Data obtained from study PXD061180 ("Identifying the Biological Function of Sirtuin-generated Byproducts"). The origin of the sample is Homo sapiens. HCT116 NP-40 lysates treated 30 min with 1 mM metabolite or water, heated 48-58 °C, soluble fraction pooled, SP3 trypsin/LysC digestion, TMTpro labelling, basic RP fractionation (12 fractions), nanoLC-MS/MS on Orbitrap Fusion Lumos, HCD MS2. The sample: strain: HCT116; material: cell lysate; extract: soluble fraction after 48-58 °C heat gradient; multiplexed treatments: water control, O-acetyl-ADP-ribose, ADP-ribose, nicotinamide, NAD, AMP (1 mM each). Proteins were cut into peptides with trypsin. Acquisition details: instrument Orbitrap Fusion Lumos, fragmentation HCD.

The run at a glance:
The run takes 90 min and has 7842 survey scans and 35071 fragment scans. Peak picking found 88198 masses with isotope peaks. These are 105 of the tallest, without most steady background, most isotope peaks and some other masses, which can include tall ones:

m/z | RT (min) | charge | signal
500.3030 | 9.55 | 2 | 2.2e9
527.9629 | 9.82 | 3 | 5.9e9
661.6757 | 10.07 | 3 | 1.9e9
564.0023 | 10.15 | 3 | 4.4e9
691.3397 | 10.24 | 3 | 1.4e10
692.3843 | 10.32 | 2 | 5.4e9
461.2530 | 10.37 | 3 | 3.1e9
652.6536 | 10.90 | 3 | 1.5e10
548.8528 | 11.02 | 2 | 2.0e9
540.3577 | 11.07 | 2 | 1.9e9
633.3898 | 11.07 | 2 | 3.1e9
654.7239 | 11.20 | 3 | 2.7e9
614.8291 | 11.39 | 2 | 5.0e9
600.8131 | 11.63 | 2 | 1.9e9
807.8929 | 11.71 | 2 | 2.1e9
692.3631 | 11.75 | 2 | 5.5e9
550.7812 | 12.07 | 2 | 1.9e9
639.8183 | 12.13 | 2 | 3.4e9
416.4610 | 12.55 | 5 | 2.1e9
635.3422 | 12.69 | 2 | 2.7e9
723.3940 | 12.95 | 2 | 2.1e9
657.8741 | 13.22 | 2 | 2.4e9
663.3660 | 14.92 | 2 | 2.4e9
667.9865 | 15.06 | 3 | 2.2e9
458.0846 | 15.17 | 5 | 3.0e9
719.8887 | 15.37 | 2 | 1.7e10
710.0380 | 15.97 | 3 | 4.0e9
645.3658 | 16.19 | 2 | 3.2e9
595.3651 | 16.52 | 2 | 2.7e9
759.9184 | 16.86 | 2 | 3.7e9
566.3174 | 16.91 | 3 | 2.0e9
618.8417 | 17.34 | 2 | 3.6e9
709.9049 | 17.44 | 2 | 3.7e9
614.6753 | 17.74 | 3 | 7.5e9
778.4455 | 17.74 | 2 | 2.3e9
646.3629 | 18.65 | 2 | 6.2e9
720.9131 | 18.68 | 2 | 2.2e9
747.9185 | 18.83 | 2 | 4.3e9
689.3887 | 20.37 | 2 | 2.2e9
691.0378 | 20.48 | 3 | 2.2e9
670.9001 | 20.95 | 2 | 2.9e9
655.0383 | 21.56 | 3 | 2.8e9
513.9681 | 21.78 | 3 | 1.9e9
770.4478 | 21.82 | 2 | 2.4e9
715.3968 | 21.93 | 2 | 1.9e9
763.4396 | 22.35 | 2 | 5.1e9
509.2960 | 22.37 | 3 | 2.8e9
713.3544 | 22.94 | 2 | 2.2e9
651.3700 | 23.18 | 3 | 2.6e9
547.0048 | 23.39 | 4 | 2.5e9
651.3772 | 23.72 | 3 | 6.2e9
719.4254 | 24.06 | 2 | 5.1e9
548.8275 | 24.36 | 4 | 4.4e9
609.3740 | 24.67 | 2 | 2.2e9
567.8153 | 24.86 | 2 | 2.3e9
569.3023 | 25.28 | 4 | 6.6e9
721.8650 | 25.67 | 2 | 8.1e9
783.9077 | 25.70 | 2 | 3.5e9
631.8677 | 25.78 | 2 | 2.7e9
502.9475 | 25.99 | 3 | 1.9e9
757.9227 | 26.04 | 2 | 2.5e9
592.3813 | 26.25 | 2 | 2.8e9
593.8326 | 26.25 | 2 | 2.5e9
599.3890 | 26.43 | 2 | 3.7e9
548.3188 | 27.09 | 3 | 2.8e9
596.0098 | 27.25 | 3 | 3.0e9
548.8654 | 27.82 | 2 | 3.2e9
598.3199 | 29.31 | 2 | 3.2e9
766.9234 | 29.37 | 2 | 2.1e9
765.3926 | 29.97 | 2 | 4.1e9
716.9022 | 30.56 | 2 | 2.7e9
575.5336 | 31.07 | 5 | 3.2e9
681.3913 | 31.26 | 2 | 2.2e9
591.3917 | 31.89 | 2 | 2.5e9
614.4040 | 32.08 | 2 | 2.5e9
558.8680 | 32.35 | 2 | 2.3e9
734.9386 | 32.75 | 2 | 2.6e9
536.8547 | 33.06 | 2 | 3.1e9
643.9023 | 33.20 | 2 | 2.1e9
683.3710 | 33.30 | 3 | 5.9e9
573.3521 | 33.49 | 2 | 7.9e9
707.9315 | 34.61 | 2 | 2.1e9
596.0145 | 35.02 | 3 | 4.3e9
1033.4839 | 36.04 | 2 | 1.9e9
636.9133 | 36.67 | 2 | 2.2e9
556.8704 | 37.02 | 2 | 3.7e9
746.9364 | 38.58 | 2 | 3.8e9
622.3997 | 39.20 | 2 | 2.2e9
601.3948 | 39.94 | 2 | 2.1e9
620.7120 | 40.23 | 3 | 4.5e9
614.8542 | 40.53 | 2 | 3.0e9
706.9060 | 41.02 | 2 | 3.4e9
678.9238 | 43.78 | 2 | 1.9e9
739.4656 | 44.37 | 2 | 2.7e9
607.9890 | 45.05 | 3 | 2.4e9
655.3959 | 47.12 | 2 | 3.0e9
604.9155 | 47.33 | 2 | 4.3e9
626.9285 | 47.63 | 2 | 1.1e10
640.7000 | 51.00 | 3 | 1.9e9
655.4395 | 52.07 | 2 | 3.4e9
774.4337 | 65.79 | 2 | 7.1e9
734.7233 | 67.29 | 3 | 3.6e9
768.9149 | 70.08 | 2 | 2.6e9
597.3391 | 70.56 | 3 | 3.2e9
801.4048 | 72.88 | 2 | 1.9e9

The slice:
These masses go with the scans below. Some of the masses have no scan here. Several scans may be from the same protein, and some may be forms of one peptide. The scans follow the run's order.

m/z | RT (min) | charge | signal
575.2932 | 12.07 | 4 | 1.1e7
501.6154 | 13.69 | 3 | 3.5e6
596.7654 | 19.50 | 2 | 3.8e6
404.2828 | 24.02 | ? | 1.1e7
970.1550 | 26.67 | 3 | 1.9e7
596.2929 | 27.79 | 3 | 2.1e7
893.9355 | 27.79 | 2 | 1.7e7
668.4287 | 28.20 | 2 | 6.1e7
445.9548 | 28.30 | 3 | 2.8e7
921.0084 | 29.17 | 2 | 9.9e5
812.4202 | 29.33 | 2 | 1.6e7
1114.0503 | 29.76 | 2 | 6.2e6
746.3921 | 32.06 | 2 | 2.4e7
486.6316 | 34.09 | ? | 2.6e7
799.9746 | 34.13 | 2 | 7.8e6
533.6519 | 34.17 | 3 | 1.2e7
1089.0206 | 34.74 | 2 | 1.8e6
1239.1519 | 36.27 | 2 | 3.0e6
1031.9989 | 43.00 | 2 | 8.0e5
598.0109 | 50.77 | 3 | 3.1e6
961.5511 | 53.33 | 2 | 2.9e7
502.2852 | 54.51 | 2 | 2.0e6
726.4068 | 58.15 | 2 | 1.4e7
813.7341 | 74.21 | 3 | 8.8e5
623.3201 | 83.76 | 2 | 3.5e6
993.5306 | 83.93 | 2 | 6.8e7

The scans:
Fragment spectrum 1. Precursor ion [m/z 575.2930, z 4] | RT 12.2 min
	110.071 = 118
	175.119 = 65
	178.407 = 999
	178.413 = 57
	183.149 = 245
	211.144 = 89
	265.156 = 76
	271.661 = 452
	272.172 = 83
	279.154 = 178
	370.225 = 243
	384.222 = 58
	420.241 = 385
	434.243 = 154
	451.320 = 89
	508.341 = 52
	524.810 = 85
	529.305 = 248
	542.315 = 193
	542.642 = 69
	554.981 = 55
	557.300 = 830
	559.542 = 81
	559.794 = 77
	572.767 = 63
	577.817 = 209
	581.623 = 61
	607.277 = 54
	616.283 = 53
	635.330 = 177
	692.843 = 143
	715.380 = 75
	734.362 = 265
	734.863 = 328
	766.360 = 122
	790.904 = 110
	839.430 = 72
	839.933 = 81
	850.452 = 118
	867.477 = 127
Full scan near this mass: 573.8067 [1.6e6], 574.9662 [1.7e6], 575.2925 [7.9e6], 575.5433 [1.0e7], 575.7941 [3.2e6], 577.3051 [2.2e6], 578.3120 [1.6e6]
Sequence: [TMTpro]-DHPLM[Oxidation]DDSVTPIDNRPR 99%
Protein: Semaphorin-4D (SEMA4D, Q92854)
Peak assignments:
- imm H, 110.071
- y(1), 175.119
- internal-PL-CO, 183.149
- internal-PL, 211.144
- y(4) 2+, 271.661
- y(2), 272.172
- b(2) 2+, 279.154
- b(4) 2+, 384.222
- b(1), 420.241
- y(7) 2+, 434.243
- a(2), 529.305
- y(4), 542.315
- b(2), 557.300
- b(7) 2+, 572.767
- y(10) 2+, 577.817
- b(8)-H2O 2+, 607.277
- b(8) 2+, 616.283
- y(11) 2+, 635.330
- y(12) 2+, 692.843
- y(13)-CH4SO 2+, 734.362
- y(13)-CH4SO 2+ isotope, 734.863
- y(13) 2+, 766.360
- y(7)-NH3, 850.452
- y(7), 867.477

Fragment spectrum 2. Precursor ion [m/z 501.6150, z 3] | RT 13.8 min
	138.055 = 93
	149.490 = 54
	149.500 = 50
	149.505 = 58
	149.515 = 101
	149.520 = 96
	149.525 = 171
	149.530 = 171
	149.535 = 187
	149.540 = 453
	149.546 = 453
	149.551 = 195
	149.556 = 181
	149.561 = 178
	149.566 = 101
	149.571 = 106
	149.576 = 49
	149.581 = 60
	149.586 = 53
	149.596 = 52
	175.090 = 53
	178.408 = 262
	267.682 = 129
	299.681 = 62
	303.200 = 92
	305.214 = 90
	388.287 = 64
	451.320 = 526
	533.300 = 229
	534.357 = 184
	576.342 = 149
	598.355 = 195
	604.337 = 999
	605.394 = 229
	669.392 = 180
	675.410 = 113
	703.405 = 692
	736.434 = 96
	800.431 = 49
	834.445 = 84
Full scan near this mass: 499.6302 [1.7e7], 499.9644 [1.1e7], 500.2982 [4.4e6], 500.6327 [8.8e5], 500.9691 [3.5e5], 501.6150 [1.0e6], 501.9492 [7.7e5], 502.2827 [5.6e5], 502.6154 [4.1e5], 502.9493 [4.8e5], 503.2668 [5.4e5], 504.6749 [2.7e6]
Sequence: [TMTpro]-NGGAVMAM[Oxidation]K[TMTpro] 99%
Protein: Proteasome subunit beta type-3 (PSMB3, P49720)
Peak assignments:
- y(2)-CH4SO 2+, 267.682
- y(2) 2+, 299.681
- intact tag, 305.214
- y(1), 451.320
- b(3), 533.300
- y(2)-CH4SO, 534.357
- a(4), 576.342
- y(2), 598.355
- b(4), 604.337
- y(3)-CH4SO, 605.394
- y(3), 669.392
- a(5), 675.410
- b(5), 703.405
- y(4)-CH4SO, 736.434
- y(4), 800.431
- b(6), 834.445

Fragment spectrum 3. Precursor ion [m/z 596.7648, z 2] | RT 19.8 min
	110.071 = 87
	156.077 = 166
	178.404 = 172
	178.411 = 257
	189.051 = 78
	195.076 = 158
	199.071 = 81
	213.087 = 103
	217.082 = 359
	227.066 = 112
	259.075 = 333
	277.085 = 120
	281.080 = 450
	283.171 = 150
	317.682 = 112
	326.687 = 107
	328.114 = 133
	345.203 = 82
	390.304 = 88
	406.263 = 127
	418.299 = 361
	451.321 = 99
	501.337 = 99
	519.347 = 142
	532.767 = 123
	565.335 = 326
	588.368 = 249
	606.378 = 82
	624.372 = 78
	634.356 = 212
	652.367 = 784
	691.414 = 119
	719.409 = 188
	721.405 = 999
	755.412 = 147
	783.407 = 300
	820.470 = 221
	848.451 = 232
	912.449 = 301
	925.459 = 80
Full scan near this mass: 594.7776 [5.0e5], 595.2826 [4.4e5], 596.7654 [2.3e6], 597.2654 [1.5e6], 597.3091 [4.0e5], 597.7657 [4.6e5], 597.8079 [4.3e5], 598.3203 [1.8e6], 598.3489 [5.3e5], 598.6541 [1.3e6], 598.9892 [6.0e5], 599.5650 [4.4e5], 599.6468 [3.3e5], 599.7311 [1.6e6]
Sequence: [TMTpro]-LM[Oxidation]SMEM[Oxidation]D 99%
Protein: Prostaglandin F2 receptor negative regulator (PTGFRN, Q9P2B2)
Peak assignments:
- y(2)-CH4SO, 217.082
- y(2), 281.080
- a(1), 390.304
- b(1), 418.299
- b(2)-CH4SO, 501.337
- b(2), 565.335
- b(3)-CH4SO, 588.368
- a(3), 624.372
- b(3)-H2O, 634.356
- b(3), 652.367
- b(4)-CH4SO, 719.409
- a(4), 755.412
- b(4), 783.407
- b(5)-CH4SO, 848.451
- b(5), 912.449

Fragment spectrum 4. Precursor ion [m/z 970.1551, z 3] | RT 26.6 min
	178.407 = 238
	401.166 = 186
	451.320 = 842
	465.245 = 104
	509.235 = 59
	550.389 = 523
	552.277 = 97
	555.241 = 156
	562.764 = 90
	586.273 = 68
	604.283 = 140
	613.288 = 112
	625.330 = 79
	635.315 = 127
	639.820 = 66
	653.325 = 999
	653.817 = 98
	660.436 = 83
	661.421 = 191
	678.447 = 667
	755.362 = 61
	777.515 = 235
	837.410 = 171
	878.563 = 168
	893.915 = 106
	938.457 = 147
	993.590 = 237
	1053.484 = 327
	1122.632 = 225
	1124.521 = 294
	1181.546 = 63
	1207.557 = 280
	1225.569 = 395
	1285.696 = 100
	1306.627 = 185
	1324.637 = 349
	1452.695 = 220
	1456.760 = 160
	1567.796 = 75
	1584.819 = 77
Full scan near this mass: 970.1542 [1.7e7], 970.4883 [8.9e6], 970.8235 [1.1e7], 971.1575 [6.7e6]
Sequence: [TMTpro]-C[Carbamidomethyl]STPSTDATVQGNYEDTVQVK[TMTpro] 99%
Protein: Prostaglandin F2 receptor negative regulator (PTGFRN, Q9P2B2)
Peak assignments:
- internal-PSTD, 401.166
- y(1), 451.320
- b(1), 465.245
- y(2), 550.389
- b(2), 552.277
- a(3), 625.330
- b(3)-H2O, 635.315
- b(3), 653.325
- y(3)-H2O, 660.436
- y(3)-NH3, 661.421
- y(3), 678.447
- y(4), 777.515
- b(5), 837.410
- y(5), 878.563
- b(6), 938.457
- y(6), 993.590
- b(7), 1053.484
- y(7), 1122.632
- b(8), 1124.521
- b(9)-H2O, 1207.557
- b(9), 1225.569
- y(8), 1285.696
- b(10)-H2O, 1306.627
- b(10), 1324.637
- b(11), 1452.695
- y(10), 1456.760
- y(11)-NH3, 1567.796
- y(11), 1584.819

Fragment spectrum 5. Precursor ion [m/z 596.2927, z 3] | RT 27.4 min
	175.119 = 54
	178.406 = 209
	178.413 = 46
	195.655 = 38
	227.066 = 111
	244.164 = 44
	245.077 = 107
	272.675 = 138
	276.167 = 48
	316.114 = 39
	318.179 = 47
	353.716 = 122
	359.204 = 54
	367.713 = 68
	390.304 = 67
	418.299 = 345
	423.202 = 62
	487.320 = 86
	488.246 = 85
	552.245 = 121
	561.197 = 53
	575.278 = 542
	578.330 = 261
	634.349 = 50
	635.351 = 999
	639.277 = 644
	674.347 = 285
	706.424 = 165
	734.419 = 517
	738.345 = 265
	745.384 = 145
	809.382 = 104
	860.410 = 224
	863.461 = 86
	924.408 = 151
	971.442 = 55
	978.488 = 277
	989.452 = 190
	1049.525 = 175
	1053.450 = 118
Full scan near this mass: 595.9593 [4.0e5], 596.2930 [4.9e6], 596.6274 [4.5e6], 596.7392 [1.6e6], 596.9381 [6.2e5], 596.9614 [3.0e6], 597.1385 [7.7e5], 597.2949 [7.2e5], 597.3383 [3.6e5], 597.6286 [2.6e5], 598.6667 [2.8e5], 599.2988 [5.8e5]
Sequence: [TMTpro]-IC[Carbamidomethyl]GVEDAVSEM[Oxidation]TR 99%
Protein: Phosphoserine phosphatase (PSPH, P78330)
Peak assignments:
- y(1), 175.119
- internal-ED-H2O, 227.066
- internal-ED, 245.077
- y(2), 276.167
- internal-EDA, 316.114
- y(3)-CH4SO, 359.204
- a(1), 390.304
- b(1), 418.299
- y(3), 423.202
- y(4)-CH4SO, 488.246
- y(4), 552.245
- y(5)-CH4SO, 575.278
- b(2), 578.330
- b(3), 635.351
- y(5), 639.277
- y(6)-CH4SO, 674.347
- a(4), 706.424
- b(4), 734.419
- y(6), 738.345
- y(7)-CH4SO, 745.384
- y(7), 809.382
- y(8)-CH4SO, 860.410
- b(5), 863.461
- y(8), 924.408
- b(6), 978.488
- y(9)-CH4SO, 989.452
- b(7), 1049.525
- y(9), 1053.450

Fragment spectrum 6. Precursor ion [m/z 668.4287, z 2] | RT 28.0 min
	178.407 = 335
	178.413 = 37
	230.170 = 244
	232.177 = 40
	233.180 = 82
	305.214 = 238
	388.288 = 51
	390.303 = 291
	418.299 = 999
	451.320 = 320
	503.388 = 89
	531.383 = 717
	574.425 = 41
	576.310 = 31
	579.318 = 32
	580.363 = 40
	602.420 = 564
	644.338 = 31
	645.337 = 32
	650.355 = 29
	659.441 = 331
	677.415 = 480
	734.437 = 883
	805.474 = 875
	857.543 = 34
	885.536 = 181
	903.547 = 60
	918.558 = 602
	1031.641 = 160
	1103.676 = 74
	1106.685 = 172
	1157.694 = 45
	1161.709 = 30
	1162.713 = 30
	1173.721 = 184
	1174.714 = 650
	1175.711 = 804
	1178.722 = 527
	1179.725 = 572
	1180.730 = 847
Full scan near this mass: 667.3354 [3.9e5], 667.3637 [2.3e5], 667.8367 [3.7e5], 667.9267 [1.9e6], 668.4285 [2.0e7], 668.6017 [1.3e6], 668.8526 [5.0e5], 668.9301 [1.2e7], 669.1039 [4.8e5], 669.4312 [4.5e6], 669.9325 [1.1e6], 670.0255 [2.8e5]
Sequence: [TMTpro]-LIAGPEK[TMTpro] 99%
Protein: Nicotinate phosphoribosyltransferase (NAPRT, Q6XQN6)
Peak assignments:
- intact tag, 305.214
- a(1), 390.303
- b(1), 418.299
- y(1), 451.320
- a(2), 503.388
- b(2), 531.383
- a(3), 574.425
- y(2), 580.363
- b(3), 602.420
- b(4), 659.441
- y(3), 677.415
- y(4), 734.437
- y(5), 805.474
- a(6), 857.543
- b(6), 885.536
- y(6), 918.558

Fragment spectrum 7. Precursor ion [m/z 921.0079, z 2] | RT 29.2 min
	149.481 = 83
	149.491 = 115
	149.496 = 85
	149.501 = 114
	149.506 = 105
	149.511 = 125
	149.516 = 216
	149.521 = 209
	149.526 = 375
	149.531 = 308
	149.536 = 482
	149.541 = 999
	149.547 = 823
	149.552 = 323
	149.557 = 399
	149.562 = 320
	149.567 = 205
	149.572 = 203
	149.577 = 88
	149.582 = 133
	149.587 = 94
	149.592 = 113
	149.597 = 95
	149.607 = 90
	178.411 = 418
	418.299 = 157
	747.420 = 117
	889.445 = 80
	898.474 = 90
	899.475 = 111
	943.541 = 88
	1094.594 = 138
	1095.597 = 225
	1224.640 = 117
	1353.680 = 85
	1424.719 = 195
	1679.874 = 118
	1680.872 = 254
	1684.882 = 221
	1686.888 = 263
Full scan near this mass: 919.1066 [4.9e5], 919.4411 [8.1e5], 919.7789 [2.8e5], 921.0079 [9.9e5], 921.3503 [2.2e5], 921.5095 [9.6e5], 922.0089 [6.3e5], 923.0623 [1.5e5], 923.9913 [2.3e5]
Sequence: [TMTpro]-LAEEPVPQAGQELR 60%
Protein: Nicotinate phosphoribosyltransferase (NAPRT, Q6XQN6), if the peptide is right
Peak assignments:
- b(1), 418.299
- b(4), 747.420
- y(8), 898.474
- b(6), 943.541
- y(10), 1094.594

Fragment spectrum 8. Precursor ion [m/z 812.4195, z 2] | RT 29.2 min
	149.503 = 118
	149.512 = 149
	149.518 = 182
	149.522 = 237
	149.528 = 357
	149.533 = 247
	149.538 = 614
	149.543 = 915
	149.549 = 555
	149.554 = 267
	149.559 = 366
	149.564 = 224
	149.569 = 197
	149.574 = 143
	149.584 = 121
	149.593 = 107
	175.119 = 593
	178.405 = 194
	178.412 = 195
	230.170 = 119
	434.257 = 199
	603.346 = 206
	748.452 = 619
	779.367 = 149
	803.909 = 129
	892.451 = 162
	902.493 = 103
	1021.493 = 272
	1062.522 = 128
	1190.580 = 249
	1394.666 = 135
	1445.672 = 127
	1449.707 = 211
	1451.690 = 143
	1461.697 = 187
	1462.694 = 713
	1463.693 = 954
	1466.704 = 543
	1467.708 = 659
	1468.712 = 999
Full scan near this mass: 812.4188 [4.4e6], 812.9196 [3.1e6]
Sequence: [TMTpro]-EQC[Carbamidomethyl]GLELSIDR 99%
Protein: Ubiquitin carboxyl-terminal hydrolase 47 (USP47, Q96K76)
Peak assignments:
- y(1), 175.119
- b(1), 434.257
- y(5), 603.346
- b(4), 779.367
- precursor-NH3 2+, 803.909
- b(5), 892.451
- y(8), 902.493
- b(6), 1021.493
- y(9), 1062.522
- y(10), 1190.580
- b(10), 1449.707

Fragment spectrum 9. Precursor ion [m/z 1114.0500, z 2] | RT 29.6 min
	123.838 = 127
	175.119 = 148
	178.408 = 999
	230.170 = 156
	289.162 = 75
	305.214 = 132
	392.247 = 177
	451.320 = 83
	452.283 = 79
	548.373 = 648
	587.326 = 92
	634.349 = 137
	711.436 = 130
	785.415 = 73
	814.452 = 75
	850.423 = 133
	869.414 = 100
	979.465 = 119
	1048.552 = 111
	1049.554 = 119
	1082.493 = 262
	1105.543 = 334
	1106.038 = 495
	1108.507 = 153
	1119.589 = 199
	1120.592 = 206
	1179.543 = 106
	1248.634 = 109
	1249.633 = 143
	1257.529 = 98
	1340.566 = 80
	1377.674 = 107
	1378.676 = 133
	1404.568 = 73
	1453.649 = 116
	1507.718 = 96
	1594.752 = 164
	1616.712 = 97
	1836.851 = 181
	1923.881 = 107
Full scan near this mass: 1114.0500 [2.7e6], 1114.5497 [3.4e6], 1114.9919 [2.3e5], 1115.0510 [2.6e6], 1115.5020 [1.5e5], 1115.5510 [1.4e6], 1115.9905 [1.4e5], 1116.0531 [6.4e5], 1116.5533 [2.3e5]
Sequence: [TMTpro]-SGGQSEEEASFNLNAINR 99%
Protein: Fructose-bisphosphate aldolase C (ALDOC, P09972)
Peak assignments:
- y(1), 175.119
- y(2), 289.162
- intact tag, 305.214
- b(1), 392.247
- y(5), 587.326
- b(4), 634.349
- y(7), 814.452
- b(6), 850.423
- b(7), 979.465
- y(9), 1048.552
- y(9) isotope, 1049.554
- precursor-NH3 2+, 1105.543
- precursor-NH3 2+ isotope, 1106.038
- b(8), 1108.507
- y(10), 1119.589
- y(10) isotope, 1120.592
- b(9), 1179.543
- y(11), 1248.634
- y(11) isotope, 1249.633
- y(12), 1377.674
- y(12) isotope, 1378.676

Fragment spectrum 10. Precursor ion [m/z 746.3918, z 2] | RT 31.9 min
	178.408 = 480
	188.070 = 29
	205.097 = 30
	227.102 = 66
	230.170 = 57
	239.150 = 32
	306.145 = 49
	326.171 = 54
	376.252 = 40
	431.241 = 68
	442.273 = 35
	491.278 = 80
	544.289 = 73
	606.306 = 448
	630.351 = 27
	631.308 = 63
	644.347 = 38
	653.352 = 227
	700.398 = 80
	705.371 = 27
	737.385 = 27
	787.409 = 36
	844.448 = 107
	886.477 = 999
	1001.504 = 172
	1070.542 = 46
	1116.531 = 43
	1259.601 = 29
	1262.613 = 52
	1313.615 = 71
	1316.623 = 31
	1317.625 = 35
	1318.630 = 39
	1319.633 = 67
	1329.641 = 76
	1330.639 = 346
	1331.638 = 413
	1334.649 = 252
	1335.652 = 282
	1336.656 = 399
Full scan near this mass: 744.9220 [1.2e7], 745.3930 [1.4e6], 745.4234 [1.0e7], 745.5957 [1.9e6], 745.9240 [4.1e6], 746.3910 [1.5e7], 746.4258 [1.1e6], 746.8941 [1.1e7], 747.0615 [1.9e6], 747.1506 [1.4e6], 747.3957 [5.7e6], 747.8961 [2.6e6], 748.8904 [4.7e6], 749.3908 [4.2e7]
Sequence: [TMTpro]-ADDVRPEVTW 99%
Protein: Prostaglandin F2 receptor negative regulator (PTGFRN, Q9P2B2)
Peak assignments:
- y(1), 205.097
- internal-PE, 227.102
- y(2), 306.145
- internal-PEV, 326.171
- b(1), 376.252
- b(5) 2+, 431.241
- b(2), 491.278
- b(7) 2+, 544.289
- b(3), 606.306
- y(5), 631.308
- b(9) 2+, 644.347
- b(4), 705.371
- precursor-H2O 2+, 737.385
- y(6), 787.409
- b(5)-NH3, 844.448
- y(7), 886.477
- y(8), 1001.504
- b(7)-NH3, 1070.542
- y(9), 1116.531

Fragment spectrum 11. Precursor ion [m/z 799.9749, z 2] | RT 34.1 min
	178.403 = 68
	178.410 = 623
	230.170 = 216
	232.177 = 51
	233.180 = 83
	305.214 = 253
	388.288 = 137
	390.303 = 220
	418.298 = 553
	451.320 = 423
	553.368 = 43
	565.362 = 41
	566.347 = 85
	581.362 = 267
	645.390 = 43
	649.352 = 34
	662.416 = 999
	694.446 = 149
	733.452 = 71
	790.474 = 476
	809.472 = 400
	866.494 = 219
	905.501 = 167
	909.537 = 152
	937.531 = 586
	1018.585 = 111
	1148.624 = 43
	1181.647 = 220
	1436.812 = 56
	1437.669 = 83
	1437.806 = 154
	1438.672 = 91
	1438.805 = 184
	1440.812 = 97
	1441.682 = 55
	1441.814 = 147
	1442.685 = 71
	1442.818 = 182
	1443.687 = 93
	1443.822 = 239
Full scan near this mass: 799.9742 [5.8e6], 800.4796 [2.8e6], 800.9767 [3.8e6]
Sequence: [TMTpro]-IYLDGAPNK[TMTpro] 99%
Protein: Ubiquitin carboxyl-terminal hydrolase 47 (USP47, Q96K76)
Peak assignments:
- intact tag, 305.214
- a(1), 390.303
- b(1), 418.298
- y(1), 451.320
- a(2), 553.368
- y(2), 565.362
- b(2), 581.362
- y(3)-NH3, 645.390
- y(3), 662.416
- b(3), 694.446
- y(4), 733.452
- y(5), 790.474
- b(4), 809.472
- b(5), 866.494
- y(6), 905.501
- a(6), 909.537
- b(6), 937.531
- y(7), 1018.585
- b(8), 1148.624
- y(8), 1181.647

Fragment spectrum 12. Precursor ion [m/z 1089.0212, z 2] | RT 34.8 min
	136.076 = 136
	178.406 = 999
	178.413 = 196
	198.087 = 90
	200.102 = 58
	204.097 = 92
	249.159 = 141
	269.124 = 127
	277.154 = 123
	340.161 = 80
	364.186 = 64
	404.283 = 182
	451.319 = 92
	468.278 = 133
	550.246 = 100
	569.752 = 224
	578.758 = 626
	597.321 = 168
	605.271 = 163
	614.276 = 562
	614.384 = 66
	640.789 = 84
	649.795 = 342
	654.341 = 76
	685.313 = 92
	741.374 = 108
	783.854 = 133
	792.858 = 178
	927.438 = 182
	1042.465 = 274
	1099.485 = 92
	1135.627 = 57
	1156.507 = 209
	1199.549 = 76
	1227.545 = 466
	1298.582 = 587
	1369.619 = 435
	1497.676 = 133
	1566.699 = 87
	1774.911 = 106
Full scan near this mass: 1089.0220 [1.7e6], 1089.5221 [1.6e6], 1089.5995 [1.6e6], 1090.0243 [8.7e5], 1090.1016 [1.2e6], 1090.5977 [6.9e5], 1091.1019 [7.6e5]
Sequence: [TMTpro]-YEGSGEDGGAAAQSLYIAN 99%
Protein: Fructose-bisphosphate aldolase C (ALDOC, P09972)
Peak assignments:
- imm Y, 136.076
- internal-GAA, 200.102
- y(2), 204.097
- internal-SLY, 364.186
- b(1), 468.278
- b(2), 597.321
- b(3), 654.341
- b(4), 741.374
- b(6), 927.438
- b(7), 1042.465
- b(8), 1099.485
- b(9), 1156.507
- a(10), 1199.549
- b(10), 1227.545
- b(11), 1298.582
- b(12), 1369.619
- b(13), 1497.676
- b(14)-H2O, 1566.699

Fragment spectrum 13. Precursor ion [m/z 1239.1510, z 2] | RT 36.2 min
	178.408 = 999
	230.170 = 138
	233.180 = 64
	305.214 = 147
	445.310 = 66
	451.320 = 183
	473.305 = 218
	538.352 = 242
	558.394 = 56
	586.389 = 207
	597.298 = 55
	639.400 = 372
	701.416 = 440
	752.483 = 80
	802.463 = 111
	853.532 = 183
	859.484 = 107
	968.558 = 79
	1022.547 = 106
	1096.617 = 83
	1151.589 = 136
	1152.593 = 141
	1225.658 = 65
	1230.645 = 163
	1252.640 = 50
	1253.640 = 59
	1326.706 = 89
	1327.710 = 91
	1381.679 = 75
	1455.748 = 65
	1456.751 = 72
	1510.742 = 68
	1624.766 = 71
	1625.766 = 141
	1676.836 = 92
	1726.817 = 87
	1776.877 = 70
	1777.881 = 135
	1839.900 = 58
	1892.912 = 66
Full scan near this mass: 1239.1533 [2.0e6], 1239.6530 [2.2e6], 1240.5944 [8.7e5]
Sequence: [TMTpro]-PALDTGYETEQDTITSK[TMTpro] 99%
Protein: Semaphorin-4D (SEMA4D, Q92854)
Peak assignments:
- intact tag, 305.214
- a(2), 445.310
- y(1), 451.320
- b(2), 473.305
- y(2), 538.352
- a(3), 558.394
- b(3), 586.389
- y(3), 639.400
- b(4), 701.416
- y(4), 752.483
- b(5), 802.463
- y(5), 853.532
- b(6), 859.484
- y(6), 968.558
- b(7), 1022.547
- y(7), 1096.617
- b(8), 1151.589
- b(8) isotope, 1152.593
- y(8), 1225.658
- precursor-NH3 2+, 1230.645
- b(9), 1252.640
- b(9) isotope, 1253.640
- y(9), 1326.706
- y(9) isotope, 1327.710
- b(10), 1381.679
- y(10), 1455.748
- y(10) isotope, 1456.751
- b(12), 1624.766
- y(13), 1776.877
- y(13) isotope, 1777.881

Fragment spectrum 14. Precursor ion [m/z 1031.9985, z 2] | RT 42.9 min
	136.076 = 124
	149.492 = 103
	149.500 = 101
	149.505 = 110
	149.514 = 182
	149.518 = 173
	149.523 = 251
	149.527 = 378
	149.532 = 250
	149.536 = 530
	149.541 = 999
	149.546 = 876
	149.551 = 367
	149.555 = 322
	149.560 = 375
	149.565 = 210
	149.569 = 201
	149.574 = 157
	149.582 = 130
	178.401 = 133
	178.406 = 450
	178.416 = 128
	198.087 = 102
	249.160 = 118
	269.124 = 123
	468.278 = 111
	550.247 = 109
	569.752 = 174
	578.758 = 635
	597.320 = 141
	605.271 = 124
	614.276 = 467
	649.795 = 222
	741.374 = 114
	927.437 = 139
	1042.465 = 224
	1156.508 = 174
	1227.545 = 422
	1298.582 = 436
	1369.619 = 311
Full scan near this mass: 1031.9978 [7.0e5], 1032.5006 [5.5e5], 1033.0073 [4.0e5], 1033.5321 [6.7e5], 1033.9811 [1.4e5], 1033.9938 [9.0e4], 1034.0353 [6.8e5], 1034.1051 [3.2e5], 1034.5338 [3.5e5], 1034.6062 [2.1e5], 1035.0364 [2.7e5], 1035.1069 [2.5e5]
Compared with scan 12, this peptide measures about 114.05 Da lighter. Recurring here: scan 12's b(2), b(4), b(6), b(7), b(9), b(10), b(11) and b(12).
Sequence: [TMTpro]-YEGSGEDGGAAAQSLYIA 99%
Protein: Fructose-bisphosphate aldolase C (ALDOC, P09972)
Peak assignments:
- imm Y, 136.076
- b(1), 468.278
- b(2), 597.320
- b(4), 741.374
- b(6), 927.437
- b(7), 1042.465
- b(9), 1156.508
- b(10), 1227.545
- b(11), 1298.582
- b(12), 1369.619

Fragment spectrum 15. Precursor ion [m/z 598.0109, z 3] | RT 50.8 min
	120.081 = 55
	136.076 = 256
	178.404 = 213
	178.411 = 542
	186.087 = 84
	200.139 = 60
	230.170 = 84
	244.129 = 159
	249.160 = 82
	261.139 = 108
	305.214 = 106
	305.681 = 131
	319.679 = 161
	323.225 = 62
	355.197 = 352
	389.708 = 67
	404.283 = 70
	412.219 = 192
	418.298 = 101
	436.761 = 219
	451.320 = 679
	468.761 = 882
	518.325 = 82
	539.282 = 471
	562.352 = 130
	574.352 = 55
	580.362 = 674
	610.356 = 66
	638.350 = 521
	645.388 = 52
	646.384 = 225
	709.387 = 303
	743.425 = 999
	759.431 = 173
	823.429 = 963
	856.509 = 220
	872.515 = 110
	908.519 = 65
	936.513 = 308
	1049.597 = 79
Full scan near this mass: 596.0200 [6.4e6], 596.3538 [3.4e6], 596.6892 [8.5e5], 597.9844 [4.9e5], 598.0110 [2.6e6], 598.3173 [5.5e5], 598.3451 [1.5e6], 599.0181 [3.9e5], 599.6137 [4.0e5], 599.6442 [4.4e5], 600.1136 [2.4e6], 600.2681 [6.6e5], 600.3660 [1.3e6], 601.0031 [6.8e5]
Sequence: [TMTpro]-SM[Oxidation]VANLLYEK[TMTpro] 99%
Protein: Proteasome subunit beta type-3 (PSMB3, P49720)
Peak assignments:
- imm Y, 136.076
- internal-AN, 186.087
- intact tag, 305.214
- y(1), 451.320
- b(2), 539.282
- y(2)-H2O, 562.352
- b(3)-CH4SO, 574.352
- y(2), 580.362
- a(3), 610.356
- b(3), 638.350
- b(4)-CH4SO, 645.388
- b(4), 709.387
- y(3), 743.425
- b(5)-CH4SO, 759.431
- b(5), 823.429
- y(4), 856.509
- b(6)-CH4SO, 872.515
- a(6), 908.519
- b(6), 936.513
- b(7), 1049.597

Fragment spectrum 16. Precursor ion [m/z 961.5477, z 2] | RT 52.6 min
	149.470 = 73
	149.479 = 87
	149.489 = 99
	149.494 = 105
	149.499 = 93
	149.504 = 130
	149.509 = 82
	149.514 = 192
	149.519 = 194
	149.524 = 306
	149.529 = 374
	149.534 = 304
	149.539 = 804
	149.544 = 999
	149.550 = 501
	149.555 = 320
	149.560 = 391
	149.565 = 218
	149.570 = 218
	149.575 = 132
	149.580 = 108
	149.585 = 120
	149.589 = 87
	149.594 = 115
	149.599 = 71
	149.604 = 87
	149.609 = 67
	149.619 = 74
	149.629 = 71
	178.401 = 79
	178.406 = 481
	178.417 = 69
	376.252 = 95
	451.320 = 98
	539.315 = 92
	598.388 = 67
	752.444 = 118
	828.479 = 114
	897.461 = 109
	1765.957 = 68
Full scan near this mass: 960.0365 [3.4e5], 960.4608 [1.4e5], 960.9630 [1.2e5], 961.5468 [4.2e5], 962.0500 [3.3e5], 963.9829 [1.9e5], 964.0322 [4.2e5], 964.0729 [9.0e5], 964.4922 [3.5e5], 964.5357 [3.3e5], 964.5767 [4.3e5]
Sequence: [TMTpro]-AYLNQTVTEFK[TMTpro] 90%
Protein: Ubiquitin carboxyl-terminal hydrolase 47 (USP47, Q96K76)
Peak assignments:
- b(1), 376.252
- y(1), 451.320
- b(2), 539.315
- y(2), 598.388
- y(4), 828.479

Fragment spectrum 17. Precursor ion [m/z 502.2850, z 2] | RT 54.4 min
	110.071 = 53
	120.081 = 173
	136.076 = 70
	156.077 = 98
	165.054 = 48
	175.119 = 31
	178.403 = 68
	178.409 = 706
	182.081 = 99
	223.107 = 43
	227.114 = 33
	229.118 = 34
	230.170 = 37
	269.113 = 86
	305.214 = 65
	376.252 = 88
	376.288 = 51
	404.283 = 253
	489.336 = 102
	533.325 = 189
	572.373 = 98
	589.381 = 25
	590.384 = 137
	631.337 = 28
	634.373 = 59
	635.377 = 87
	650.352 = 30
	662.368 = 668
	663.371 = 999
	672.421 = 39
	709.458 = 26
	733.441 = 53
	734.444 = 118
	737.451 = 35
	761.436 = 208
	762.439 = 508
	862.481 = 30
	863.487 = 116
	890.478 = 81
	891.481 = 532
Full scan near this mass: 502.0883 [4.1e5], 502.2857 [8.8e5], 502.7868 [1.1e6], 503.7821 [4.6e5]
Sequence: unidentified

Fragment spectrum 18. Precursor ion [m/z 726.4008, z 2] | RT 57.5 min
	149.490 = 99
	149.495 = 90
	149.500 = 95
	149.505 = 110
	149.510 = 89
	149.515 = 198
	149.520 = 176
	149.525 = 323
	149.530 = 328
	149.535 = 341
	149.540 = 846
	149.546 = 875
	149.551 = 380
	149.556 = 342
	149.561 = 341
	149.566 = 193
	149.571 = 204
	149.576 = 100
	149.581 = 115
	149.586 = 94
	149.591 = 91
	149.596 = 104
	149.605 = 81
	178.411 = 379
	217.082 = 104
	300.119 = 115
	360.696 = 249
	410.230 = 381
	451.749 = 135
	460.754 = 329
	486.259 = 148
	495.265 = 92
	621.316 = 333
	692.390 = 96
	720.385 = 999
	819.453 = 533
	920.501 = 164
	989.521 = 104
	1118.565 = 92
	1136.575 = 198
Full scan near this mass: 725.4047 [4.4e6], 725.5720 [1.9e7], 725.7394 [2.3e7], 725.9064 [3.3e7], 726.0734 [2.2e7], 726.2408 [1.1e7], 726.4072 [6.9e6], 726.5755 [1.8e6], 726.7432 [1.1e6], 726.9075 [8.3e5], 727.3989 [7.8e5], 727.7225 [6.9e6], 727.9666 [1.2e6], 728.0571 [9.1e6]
Sequence: [TMTpro]-SDNVVTSELLA 99%
Protein: Prostaglandin F2 receptor negative regulator (PTGFRN, Q9P2B2)
Peak assignments:
- b(3), 621.316
- a(4), 692.390
- b(4), 720.385
- b(5), 819.453
- b(6), 920.501
- b(7)-H2O, 989.521
- b(8)-H2O, 1118.565
- b(8), 1136.575

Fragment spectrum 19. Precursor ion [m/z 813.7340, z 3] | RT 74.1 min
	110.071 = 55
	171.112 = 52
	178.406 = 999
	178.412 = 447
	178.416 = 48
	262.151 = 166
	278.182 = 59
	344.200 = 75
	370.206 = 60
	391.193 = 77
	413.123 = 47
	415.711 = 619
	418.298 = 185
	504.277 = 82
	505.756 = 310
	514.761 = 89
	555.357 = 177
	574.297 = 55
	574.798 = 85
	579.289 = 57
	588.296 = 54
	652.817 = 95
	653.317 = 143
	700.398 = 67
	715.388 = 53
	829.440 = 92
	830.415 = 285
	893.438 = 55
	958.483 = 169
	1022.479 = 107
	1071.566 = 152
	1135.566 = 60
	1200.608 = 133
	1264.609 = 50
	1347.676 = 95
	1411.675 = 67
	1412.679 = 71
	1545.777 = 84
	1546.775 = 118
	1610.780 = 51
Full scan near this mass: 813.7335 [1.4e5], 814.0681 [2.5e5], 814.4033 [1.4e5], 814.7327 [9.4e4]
Sequence: [TMTpro]-LHC[Carbamidomethyl]DPTFELEEM[Oxidation]ILESR 99%
Protein: Serine/threonine-protein kinase 32C (STK32C, Q86UX6)
Peak assignments:
- imm H, 110.071
- y(2), 262.151
- b(2) 2+, 278.182
- y(3), 391.193
- internal-HC[Carbamidomethyl]D, 413.123
- b(4) 2+, 415.711
- b(1), 418.298
- y(4), 504.277
- b(6)-H2O 2+, 505.756
- b(6) 2+, 514.761
- b(2), 555.357
- b(7)-H2O 2+, 579.289
- b(7) 2+, 588.296
- b(8) 2+, 652.817
- b(8) 2+ isotope, 653.317
- y(6)-CH4SO, 700.398
- b(3), 715.388
- y(7)-CH4SO, 829.440
- b(4), 830.415
- y(7), 893.438
- y(8)-CH4SO, 958.483
- y(8), 1022.479
- y(9)-CH4SO, 1071.566
- y(9), 1135.566
- y(10)-CH4SO, 1200.608
- y(10), 1264.609
- y(11)-CH4SO, 1347.676
- y(11), 1411.675
- y(11) isotope, 1412.679
- y(13)-CH4SO, 1545.777
- y(13)-CH4SO isotope, 1546.775

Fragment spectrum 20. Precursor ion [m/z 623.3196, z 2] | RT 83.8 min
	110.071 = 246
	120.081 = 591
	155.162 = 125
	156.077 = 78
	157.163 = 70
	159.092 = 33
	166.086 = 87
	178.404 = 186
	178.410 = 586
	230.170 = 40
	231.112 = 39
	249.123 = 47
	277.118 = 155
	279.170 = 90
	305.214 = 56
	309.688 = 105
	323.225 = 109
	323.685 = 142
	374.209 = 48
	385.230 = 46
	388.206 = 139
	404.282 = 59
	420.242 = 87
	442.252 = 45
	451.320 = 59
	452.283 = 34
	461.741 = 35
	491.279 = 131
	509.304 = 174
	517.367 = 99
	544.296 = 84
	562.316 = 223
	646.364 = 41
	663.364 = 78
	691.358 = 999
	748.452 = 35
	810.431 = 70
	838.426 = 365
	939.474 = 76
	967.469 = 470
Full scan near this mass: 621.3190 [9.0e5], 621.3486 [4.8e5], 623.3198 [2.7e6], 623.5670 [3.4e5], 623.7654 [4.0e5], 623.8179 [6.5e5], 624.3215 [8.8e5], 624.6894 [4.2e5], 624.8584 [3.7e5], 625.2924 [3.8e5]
Sequence: [TMTpro]-DAAEFELF 99%
Protein: Nicotinate phosphoribosyltransferase (NAPRT, Q6XQN6)
Peak assignments:
- imm F, 120.081
- y(1), 166.086
- internal-EF-CO, 249.123
- internal-EF, 277.118
- y(2), 279.170
- intact tag, 305.214
- b(1), 420.242
- b(2), 491.279
- b(3), 562.316
- a(4), 663.364
- b(4), 691.358
- a(5), 810.431
- b(5), 838.426
- a(6), 939.474
- b(6), 967.469

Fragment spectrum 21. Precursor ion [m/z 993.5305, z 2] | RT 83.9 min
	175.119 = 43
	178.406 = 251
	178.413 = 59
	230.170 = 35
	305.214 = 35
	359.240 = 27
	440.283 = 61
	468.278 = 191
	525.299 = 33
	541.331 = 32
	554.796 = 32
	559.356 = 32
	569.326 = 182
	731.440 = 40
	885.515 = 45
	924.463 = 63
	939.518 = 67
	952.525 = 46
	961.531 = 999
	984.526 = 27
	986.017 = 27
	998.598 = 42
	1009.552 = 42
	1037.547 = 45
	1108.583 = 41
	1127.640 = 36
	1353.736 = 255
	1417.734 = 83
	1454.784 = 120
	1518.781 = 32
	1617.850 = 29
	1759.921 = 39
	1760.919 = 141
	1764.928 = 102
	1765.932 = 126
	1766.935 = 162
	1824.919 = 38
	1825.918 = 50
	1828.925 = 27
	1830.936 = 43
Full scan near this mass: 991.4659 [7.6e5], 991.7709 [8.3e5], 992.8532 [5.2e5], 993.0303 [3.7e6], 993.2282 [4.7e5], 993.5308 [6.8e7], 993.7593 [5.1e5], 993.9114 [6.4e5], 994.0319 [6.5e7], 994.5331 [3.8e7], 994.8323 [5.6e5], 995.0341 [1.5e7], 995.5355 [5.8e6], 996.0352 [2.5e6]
Sequence: [TMTpro]-YTPEEIAM[Oxidation]ATVTALR 99%
Protein: Fructose-bisphosphate aldolase C (ALDOC, P09972)
Peak assignments:
- y(1), 175.119
- intact tag, 305.214
- y(3), 359.240
- a(1), 440.283
- b(1), 468.278
- a(2), 541.331
- y(5), 559.356
- b(2), 569.326
- y(7), 731.440
- y(9)-CH4SO, 885.515
- b(5), 924.463
- precursor-CH4SO 2+, 961.531
- precursor-H2O 2+, 984.526
- y(10)-CH4SO, 998.598
- a(6), 1009.552
- b(6), 1037.547
- b(7), 1108.583
- y(11)-CH4SO, 1127.640
- y(13)-CH4SO, 1353.736
- y(13), 1417.734
- y(14)-CH4SO, 1454.784
- y(14), 1518.781

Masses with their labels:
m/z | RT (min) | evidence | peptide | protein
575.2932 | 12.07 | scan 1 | [TMTpro]-DHPLM[Oxidation]DDSVTPIDNRPR | SEMA4D
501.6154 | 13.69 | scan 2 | [TMTpro]-NGGAVMAM[Oxidation]K[TMTpro] | PSMB3
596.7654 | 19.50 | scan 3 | [TMTpro]-LM[Oxidation]SMEM[Oxidation]D | PTGFRN
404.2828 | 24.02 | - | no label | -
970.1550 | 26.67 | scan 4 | [TMTpro]-C[Carbamidomethyl]STPSTDATVQGNYEDTVQVK[TMTpro] | PTGFRN
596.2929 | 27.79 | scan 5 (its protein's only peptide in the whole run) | [TMTpro]-IC[Carbamidomethyl]GVEDAVSEM[Oxidation]TR | PSPH (rests on one peptide)
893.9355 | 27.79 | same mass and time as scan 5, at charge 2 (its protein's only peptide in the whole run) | [TMTpro]-IC[Carbamidomethyl]GVEDAVSEM[Oxidation]TR | PSPH (rests on one peptide)
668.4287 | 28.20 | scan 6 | [TMTpro]-LIAGPEK[TMTpro] | NAPRT
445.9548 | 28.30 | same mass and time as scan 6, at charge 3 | [TMTpro]-LIAGPEK[TMTpro] | NAPRT
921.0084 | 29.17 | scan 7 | [TMTpro]-LAEEPVPQAGQELR (uncertain) | NAPRT, if the peptide is right
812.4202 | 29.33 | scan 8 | [TMTpro]-EQC[Carbamidomethyl]GLELSIDR | USP47
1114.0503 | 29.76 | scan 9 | [TMTpro]-SGGQSEEEASFNLNAINR | ALDOC
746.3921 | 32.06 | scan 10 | [TMTpro]-ADDVRPEVTW | PTGFRN
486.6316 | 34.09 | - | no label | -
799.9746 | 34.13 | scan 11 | [TMTpro]-IYLDGAPNK[TMTpro] | USP47
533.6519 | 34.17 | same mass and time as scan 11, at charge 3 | [TMTpro]-IYLDGAPNK[TMTpro] | USP47
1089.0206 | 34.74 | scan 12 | [TMTpro]-YEGSGEDGGAAAQSLYIAN | ALDOC
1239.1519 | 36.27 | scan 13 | [TMTpro]-PALDTGYETEQDTITSK[TMTpro] | SEMA4D
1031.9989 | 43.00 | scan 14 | [TMTpro]-YEGSGEDGGAAAQSLYIA | ALDOC
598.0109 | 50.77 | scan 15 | [TMTpro]-SM[Oxidation]VANLLYEK[TMTpro] | PSMB3
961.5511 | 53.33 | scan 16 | [TMTpro]-AYLNQTVTEFK[TMTpro] | USP47
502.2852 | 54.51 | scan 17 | no label | -
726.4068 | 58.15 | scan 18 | [TMTpro]-SDNVVTSELLA | PTGFRN
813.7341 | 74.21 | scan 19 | [TMTpro]-LHC[Carbamidomethyl]DPTFELEEM[Oxidation]ILESR | STK32C
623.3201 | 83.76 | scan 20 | [TMTpro]-DAAEFELF | NAPRT
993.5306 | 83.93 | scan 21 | [TMTpro]-YTPEEIAM[Oxidation]ATVTALR | ALDOC

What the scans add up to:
- Scans 1 and 13: 2 peptides of Semaphorin-4D (SEMA4D, Q92854). These scans cover residues 396-412 and 809-825 of its 862 residues.
- Scans 2 and 15: 2 peptides of Proteasome subunit beta type-3 (PSMB3, P49720). These scans cover residues 7-15 and 89-98 of its 205 residues.
- Scans 3, 4, 10 and 18: 4 peptides of Prostaglandin F2 receptor negative regulator (PTGFRN, Q9P2B2). These scans cover residues 119-139, 306-315, 455-465 and 873-879 of its 879 residues.
- Scans 6 and 20: 2 peptides of Nicotinate phosphoribosyltransferase (NAPRT, Q6XQN6). These scans cover residues 37-44 and 157-163 of its 538 residues. Scan 7 may belong here too.
- Scans 8, 11 and 16: 3 peptides of Ubiquitin carboxyl-terminal hydrolase 47 (USP47, Q96K76). These scans cover residues 736-746, 1165-1175 and 1362-1370 of its 1375 residues.
- Scans 9, 12, 14 and 21: 4 peptides of Fructose-bisphosphate aldolase C (ALDOC, P09972). These scans cover residues 244-258, 272-289 and 343-361 of its 364 residues.